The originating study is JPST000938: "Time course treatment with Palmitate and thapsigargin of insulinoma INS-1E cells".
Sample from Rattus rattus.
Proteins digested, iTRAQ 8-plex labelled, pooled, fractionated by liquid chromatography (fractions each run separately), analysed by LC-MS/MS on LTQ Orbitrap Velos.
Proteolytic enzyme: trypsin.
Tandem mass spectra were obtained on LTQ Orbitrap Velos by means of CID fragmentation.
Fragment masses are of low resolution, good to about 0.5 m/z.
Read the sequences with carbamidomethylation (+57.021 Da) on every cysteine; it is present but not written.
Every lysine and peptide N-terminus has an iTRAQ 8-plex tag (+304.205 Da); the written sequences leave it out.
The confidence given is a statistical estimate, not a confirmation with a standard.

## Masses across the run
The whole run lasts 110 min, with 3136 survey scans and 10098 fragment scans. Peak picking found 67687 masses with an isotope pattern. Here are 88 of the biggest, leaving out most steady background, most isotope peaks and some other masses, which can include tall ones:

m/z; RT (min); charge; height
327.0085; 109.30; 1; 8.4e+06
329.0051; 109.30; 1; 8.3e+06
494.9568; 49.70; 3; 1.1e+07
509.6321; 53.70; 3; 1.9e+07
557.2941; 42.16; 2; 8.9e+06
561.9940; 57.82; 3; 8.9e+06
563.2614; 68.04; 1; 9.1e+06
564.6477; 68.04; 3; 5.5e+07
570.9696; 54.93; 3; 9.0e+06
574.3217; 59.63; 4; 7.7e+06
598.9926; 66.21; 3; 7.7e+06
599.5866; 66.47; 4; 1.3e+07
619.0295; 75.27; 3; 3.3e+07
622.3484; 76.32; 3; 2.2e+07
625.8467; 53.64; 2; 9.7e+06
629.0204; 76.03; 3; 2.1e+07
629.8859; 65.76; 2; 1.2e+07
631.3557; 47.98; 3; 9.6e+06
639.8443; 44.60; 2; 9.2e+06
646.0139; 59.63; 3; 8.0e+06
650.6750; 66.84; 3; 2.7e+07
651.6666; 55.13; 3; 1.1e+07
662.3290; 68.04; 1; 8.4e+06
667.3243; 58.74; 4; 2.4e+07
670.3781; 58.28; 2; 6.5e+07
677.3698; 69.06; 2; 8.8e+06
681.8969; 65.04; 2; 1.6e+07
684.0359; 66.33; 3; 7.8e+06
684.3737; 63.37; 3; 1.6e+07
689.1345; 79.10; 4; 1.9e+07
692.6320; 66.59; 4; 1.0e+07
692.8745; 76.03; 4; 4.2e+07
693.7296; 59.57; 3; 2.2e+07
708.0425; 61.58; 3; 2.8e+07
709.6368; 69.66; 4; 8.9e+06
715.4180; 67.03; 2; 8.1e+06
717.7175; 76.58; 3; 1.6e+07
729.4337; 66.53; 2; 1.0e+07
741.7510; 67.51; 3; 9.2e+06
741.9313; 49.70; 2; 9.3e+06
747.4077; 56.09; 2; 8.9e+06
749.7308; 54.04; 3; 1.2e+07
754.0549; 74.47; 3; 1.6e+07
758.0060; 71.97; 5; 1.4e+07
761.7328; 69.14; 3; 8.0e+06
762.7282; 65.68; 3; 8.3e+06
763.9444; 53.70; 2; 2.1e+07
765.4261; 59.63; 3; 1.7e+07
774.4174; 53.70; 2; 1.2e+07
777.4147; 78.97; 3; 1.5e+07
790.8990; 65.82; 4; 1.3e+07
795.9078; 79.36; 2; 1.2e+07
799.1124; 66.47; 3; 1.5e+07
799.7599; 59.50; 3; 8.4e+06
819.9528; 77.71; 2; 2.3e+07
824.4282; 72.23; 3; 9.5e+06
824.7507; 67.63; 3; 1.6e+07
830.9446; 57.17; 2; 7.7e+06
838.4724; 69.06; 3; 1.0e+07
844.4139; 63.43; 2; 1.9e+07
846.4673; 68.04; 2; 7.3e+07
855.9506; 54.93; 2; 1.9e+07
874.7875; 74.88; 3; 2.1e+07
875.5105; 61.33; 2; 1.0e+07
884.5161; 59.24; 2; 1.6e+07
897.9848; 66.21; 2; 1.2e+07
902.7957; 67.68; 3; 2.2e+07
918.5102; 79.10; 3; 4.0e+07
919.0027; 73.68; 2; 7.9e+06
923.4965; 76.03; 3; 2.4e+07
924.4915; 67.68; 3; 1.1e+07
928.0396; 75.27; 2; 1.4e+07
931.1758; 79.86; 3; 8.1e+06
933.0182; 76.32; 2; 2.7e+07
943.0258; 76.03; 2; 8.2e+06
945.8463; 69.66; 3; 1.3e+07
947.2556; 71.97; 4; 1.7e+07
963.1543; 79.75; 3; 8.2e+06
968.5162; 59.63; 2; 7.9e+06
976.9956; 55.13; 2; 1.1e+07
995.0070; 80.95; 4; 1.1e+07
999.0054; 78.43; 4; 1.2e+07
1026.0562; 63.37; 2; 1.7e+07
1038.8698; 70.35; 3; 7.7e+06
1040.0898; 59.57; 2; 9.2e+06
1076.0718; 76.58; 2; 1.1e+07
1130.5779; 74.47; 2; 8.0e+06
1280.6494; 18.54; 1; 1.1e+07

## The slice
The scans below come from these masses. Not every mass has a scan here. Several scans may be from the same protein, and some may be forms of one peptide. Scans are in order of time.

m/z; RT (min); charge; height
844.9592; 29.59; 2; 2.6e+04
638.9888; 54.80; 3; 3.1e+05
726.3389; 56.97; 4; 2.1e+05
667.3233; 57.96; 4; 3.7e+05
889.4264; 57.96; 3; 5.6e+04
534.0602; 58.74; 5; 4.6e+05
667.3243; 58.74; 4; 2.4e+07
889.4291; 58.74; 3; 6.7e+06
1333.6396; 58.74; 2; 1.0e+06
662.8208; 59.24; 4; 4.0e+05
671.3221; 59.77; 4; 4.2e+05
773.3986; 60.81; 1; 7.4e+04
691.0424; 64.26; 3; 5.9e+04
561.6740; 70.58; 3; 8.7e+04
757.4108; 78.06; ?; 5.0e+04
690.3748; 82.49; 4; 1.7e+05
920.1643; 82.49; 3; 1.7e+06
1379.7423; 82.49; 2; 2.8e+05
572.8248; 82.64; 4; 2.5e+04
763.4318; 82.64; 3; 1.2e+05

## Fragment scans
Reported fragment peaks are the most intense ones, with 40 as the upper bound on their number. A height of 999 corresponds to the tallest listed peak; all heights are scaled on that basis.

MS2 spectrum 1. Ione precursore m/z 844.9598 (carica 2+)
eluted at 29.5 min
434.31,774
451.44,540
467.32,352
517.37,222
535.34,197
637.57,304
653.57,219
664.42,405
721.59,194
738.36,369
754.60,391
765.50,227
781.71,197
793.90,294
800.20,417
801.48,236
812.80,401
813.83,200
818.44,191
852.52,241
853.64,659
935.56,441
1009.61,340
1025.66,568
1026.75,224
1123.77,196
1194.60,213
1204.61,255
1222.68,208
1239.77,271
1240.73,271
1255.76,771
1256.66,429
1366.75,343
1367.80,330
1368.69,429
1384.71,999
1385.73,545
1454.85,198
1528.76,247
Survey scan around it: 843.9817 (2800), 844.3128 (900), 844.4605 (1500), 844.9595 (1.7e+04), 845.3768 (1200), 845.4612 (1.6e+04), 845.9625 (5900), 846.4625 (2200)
Call: FNNAERSDK
P(correct): 0.60
From: Caspase 4 (Casp4, A0ABK0LKQ1, Rattus norvegicus), if the peptide is right
Peak annotations: y1 (451.44), y3 (653.57), a5 (852.52), y6 (1009.61), y7 or b7 (1123.77)

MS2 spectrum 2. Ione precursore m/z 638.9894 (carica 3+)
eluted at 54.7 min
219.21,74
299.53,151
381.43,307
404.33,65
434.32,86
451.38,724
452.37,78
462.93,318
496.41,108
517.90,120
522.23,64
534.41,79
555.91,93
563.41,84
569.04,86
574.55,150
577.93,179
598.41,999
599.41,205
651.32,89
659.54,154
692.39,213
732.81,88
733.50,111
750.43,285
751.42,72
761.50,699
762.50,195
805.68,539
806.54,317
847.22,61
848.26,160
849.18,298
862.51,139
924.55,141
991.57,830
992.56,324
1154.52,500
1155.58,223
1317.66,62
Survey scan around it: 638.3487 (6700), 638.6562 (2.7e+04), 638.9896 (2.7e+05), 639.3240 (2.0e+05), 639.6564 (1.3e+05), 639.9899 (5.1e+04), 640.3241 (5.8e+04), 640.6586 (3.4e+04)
Call: EEELGEYYM(ox)K
P(correct): 0.99
From: Transcription elongation factor SPT5 (Supt5h, A0A8I5ZR84, Rattus norvegicus)
Peak annotations: y3(2+) (381.43), b1 (434.32), y1 (451.38), y1+i (452.37), y4(2+) (462.93), b6(2+) (496.41), y6(2+) (555.91), b2 (563.41), b7-18(2+) (569.04), b7(2+) (577.93), y2 (598.41), y2+i (599.41), b8(2+) (659.54), b3 (692.39), y3 (761.50), y3+i (762.50), b4 (805.68), b4+i (806.54), b5 (862.51), y4 (924.55), b6 (991.57), b6+i (992.56), b7 (1154.52), b7+i (1155.58), b8 (1317.66)

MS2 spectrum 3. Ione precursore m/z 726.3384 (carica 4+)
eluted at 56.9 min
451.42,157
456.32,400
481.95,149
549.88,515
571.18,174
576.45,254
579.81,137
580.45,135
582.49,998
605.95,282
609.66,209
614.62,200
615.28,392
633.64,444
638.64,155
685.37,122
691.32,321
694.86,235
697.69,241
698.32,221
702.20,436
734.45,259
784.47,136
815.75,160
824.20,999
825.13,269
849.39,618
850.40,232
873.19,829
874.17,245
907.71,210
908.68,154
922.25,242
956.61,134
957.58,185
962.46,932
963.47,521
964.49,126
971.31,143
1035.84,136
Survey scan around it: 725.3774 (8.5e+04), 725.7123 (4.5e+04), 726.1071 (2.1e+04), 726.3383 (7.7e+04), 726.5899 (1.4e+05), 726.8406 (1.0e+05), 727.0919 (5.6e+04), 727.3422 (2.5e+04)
Call: RDS(ph)FDDRGPSLNPVLDYDHGSR
P(correct): 0.60
Also possible: RDSFDDRGPS(ph)LNPVLDYDHGSR 0.30
From: Matrin-3 (Matr3, P43244, Rattus norvegicus)
Peak annotations, assuming the first: y4 (456.32), y8(2+) (481.95), b2 (576.45), y17(3+) (633.64), precursor-98(4+) (702.20), y6 (734.45), b12-98(2+) (824.20), y7 (849.39), y7+i (850.40), b12(2+) (873.19), b14-98(2+) (922.25), y8 (962.46), y8+i (963.47), b14(2+) (971.31)

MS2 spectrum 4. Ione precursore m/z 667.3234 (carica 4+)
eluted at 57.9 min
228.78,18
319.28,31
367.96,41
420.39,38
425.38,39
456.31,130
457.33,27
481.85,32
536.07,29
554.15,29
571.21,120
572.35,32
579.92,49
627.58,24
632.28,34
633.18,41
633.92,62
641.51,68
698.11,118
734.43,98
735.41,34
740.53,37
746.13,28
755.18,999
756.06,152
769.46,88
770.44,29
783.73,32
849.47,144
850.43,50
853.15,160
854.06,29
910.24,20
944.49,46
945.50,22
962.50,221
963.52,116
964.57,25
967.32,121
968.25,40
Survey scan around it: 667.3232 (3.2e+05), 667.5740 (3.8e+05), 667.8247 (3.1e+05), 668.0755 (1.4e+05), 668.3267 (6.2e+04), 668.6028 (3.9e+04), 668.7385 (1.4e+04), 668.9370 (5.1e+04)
Call: DSFDDRGPSLNPVLDYDHGSR
P(correct): 0.99
From: Matrin-3 (Matr3, P43244, Rattus norvegicus)
Peak annotations: y3 (319.28), b1 (420.39), y4 (456.31), y4+i (457.33), y8(2+) (481.85), y10(2+) (579.92), b9(2+) (641.51), b10(2+) (698.11), y6 (734.43), y6+i (735.41), b11(2+) (755.18), b4 (769.46), b4+i (770.44), y7 (849.47), y7+i (850.43), b13(2+) (853.15), y8-18 (944.49), y8 (962.50), y8+i (963.52), b15(2+) (967.32)

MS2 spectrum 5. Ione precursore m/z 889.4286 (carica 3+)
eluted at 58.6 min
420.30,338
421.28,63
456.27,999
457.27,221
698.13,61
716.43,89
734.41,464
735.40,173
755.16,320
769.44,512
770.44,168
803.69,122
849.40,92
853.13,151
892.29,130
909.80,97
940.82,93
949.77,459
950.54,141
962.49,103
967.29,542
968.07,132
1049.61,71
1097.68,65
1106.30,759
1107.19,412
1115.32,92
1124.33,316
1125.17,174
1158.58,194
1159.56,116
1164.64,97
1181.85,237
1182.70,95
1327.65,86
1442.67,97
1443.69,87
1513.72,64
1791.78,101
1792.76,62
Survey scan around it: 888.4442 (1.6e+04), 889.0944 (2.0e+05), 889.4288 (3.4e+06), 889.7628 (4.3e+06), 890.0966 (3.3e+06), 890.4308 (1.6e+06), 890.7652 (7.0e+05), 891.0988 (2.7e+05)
The same neutral mass as scan 4, at another charge. Shared peaks include scan 4's b10(2+), b11(2+), b13(2+), b15(2+), y4, y6, y7 and y8.
Call: DSFDDRGPSLNPVLDYDHGSR
P(correct): 0.99
From: Matrin-3 (Matr3, P43244, Rattus norvegicus)
Peak annotations: b1 (420.30), b1+i (421.28), y4 (456.27), y4+i (457.27), b10(2+) (698.13), y6-18 (716.43), y6 (734.41), y6+i (735.40), b11(2+) (755.16), b4 (769.44), b4+i (770.44), b12(2+) (803.69), y7 (849.40), b13(2+) (853.13), y16(2+) (892.29), b14(2+) (909.80), y17(2+) (949.77), y8 (962.49), b15(2+) (967.29), b17(2+) (1106.30), y20-18(2+) (1115.32), y20(2+) (1124.33), y10 (1158.58), y10+i (1159.56)

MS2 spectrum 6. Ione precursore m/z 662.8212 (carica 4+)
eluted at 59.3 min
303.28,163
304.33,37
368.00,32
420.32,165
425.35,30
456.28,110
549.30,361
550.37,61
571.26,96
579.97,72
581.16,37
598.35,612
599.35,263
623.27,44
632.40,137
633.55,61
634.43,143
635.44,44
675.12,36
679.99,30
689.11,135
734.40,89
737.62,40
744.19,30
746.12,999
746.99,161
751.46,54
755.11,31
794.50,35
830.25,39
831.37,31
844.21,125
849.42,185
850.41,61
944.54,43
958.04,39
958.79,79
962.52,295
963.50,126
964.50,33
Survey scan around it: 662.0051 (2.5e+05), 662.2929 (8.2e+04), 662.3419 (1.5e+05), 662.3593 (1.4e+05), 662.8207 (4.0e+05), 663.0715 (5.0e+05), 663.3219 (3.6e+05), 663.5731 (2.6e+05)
Call: DSFD(-h2o)DRGPSLNPVLDYDHGSR
P(correct): 0.25
Also possible: DS(-h2o)FDDRGPSLNPVLDYDHGSR 0.25; DSFDDRGPS(-h2o)LNPVLDYDHGSR 0.20; D(-h2o)SFDDRGPSLNPVLDYDHGSR 0.10
From: Matrin-3 (Matr3, P43244, Rattus norvegicus), if the peptide is right
Peak annotations, assuming the first: b1 (420.32), y4 (456.28), y5 (571.26), y10(2+) (579.97), b9(2+) (632.40), b10-18(2+) (679.99), b10(2+) (689.11), y6 (734.40), b11(2+) (746.12), b4 (751.46), b12(2+) (794.50), b13(2+) (844.21), y7 (849.42), y7+i (850.41), y8-18 (944.54), b15(2+) (958.04), y8 (962.52), y8+i (963.50)

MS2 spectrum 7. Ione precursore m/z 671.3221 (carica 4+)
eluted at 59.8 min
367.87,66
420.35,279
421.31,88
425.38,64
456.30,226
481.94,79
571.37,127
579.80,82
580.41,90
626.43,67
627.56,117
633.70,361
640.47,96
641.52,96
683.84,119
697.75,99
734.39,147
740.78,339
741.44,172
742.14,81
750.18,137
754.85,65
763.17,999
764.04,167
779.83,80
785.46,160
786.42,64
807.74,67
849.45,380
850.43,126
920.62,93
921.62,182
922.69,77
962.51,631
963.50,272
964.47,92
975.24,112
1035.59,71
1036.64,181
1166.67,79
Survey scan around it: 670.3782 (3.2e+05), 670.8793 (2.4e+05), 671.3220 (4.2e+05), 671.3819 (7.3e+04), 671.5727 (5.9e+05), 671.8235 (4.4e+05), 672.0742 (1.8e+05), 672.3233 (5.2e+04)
Call: no confident match

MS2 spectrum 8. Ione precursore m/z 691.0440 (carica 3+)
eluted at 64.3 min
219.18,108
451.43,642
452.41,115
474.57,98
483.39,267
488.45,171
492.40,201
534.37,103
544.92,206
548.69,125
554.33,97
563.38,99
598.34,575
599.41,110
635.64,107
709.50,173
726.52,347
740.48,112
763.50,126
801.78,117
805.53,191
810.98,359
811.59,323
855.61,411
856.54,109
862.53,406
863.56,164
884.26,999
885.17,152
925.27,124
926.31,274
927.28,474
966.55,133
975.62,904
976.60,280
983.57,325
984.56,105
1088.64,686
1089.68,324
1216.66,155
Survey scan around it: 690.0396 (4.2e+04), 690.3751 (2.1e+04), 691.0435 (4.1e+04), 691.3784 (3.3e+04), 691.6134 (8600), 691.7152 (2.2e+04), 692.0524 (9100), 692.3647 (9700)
Call: EELEGLIQEQM(ox)K
P(correct): 0.99
From: Beta-adducin (Add2, Q05764, Rattus norvegicus)
Peak annotations: y1 (451.43), y1+i (452.41), b6(2+) (488.45), y5(2+) (492.40), b7(2+) (544.92), y6(2+) (548.69), b2 (563.38), y2 (598.34), y2+i (599.41), y3-17 (709.50), y3 (726.52), b4 (805.53), b11(2+) (810.98), y4 (855.61), y4+i (856.54), b5 (862.53), b5+i (863.56), y5-17 (966.55), b6 (975.62), b6+i (976.60), y5 (983.57), y5+i (984.56), b7 (1088.64), b7+i (1089.68), b8 (1216.66)

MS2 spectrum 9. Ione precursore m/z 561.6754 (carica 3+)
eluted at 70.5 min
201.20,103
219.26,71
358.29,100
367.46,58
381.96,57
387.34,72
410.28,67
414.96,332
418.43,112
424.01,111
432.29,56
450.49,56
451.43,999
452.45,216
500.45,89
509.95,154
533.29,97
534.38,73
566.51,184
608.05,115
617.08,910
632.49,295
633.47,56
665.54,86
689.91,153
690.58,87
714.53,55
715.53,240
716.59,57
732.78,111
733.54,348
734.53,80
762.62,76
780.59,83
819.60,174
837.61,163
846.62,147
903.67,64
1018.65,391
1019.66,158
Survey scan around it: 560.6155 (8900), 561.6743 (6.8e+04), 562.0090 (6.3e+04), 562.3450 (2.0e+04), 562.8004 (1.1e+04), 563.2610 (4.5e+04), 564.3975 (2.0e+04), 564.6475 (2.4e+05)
Call: LDVTLGDLTK
P(correct): 0.99
From: Phosphatidylinositol 3,4,5-trisphosphate 5-phosphatase 2 (Inppl1, Q9WVR3, Rattus norvegicus)
Peak annotations: b4(2+) (367.46), y5-18(2+) (410.28), b5-18(2+) (414.96), b1 (418.43), b5(2+) (424.01), y1 (451.43), b7(2+) (509.95), b2 (533.29), b8(2+) (566.51), b9-18(2+) (608.05), b9(2+) (617.08), b3 (632.49), y3 (665.54), b4-18 (715.53), b4-18+i (716.59), b4 (733.54), b4+i (734.53), y4-18 (762.62), y4 (780.59), y5-18 (819.60), y5 (837.61), b5 (846.62), b6 (903.67), b7 (1018.65), b7+i (1019.66)

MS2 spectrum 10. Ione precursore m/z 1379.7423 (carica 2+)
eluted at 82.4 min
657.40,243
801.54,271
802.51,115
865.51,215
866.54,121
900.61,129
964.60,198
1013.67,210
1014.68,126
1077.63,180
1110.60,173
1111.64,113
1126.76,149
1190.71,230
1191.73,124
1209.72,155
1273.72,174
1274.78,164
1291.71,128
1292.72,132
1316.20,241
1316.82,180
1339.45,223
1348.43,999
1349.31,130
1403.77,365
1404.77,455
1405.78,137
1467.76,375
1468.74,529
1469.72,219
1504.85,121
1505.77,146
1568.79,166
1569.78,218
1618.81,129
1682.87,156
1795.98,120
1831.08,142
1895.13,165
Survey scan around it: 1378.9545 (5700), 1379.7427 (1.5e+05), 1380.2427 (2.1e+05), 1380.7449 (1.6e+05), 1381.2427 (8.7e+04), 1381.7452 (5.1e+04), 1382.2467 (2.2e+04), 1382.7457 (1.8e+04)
Call: AM(ox)NLDVLLTPM(ox)LGPALDLNTPGR
P(correct): 0.90
From: Fatty-acid amide hydrolase 1 (Faah, P97612, Rattus norvegicus)
Peak annotations: y6 (657.40), b5 (865.51), b5+i (866.54), b6 (964.60), b7 (1077.63), y11 (1110.60), y11+i (1111.64), b8 (1190.71), b8+i (1191.73), b9-18 (1273.72), b9 (1291.71), y14 (1467.76), y15 (1568.79)

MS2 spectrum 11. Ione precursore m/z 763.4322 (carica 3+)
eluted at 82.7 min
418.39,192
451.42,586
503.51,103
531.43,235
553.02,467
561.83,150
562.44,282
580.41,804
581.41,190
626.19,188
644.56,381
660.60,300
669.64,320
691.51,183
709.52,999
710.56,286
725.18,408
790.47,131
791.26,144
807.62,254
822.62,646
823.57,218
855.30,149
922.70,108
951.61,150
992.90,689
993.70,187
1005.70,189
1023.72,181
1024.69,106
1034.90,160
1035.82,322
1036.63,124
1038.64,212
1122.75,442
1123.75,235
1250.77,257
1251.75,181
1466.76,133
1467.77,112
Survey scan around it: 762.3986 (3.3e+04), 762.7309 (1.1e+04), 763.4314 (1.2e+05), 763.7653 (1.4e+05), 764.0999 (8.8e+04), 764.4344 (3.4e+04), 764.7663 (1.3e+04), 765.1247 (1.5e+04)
Call: LLLYDTVQSELEEK
P(correct): 0.99
From: Breast cancer metastasis-suppressor 1-like (Predicted), isoform CRA_b (Brms1l, B1WC78, Rattus norvegicus)
Peak annotations: b1 (418.39), y1 (451.42), a2 (503.51), b2 (531.43), b7-18(2+) (553.02), b7(2+) (561.83), y2 (580.41), y2+i (581.41), b8(2+) (626.19), b3 (644.56), b9-18(2+) (660.60), b9(2+) (669.64), y3-18 (691.51), y3 (709.52), y3+i (710.56), b10-18(2+) (725.18), b11(2+) (790.47), b4 (807.62), y4 (822.62), y4+i (823.57), b12(2+) (855.30), b5 (922.70), y5 (951.61), b6-18 (1005.70), b6 (1023.72), b6+i (1024.69), y6 (1038.64), b7 (1122.75), b7+i (1123.75), b8 (1250.77), b8+i (1251.75), b10 (1466.76), b10+i (1467.77)

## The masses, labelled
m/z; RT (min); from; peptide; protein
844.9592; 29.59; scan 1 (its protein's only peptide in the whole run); FNNAERSDK (uncertain); Casp4, if the peptide is right (rests on one peptide)
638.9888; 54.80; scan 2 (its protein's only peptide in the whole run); EEELGEYYM(ox)K; Supt5h (rests on one peptide)
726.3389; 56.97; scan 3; RDS(ph)FDDRGPSLNPVLDYDHGSR (site uncertain); Matr3
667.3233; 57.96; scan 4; DSFDDRGPSLNPVLDYDHGSR; Matr3
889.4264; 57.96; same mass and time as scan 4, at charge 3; DSFDDRGPSLNPVLDYDHGSR; Matr3
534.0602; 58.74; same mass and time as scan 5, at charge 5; DSFDDRGPSLNPVLDYDHGSR; Matr3
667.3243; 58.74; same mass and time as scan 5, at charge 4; DSFDDRGPSLNPVLDYDHGSR; Matr3
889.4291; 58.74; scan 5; DSFDDRGPSLNPVLDYDHGSR; Matr3
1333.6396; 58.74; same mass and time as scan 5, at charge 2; DSFDDRGPSLNPVLDYDHGSR; Matr3
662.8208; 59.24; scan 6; DSFD(-h2o)DRGPSLNPVLDYDHGSR (only a guess); Matr3, if the peptide is right
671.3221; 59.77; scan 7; unknown; -
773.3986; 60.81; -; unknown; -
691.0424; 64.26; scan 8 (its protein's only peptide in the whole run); EELEGLIQEQM(ox)K; Add2 (rests on one peptide)
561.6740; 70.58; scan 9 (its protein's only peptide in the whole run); LDVTLGDLTK; Inppl1 (rests on one peptide)
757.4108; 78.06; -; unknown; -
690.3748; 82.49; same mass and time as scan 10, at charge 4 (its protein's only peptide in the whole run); AM(ox)NLDVLLTPM(ox)LGPALDLNTPGR; Faah (rests on one peptide)
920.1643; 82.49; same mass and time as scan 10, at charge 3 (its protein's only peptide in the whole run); AM(ox)NLDVLLTPM(ox)LGPALDLNTPGR; Faah (rests on one peptide)
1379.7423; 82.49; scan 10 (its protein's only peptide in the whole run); AM(ox)NLDVLLTPM(ox)LGPALDLNTPGR; Faah (rests on one peptide)
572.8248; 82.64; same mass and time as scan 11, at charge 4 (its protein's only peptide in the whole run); LLLYDTVQSELEEK; Brms1l (rests on one peptide)
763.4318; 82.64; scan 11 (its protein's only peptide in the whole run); LLLYDTVQSELEEK; Brms1l (rests on one peptide)

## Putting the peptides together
- Scans 3, 4 and 5: 2 peptides of Matrin-3 (Matr3, P43244, Rattus norvegicus). These scans cover residues 186-207 of its 845 residues. Scan 6 may belong here too.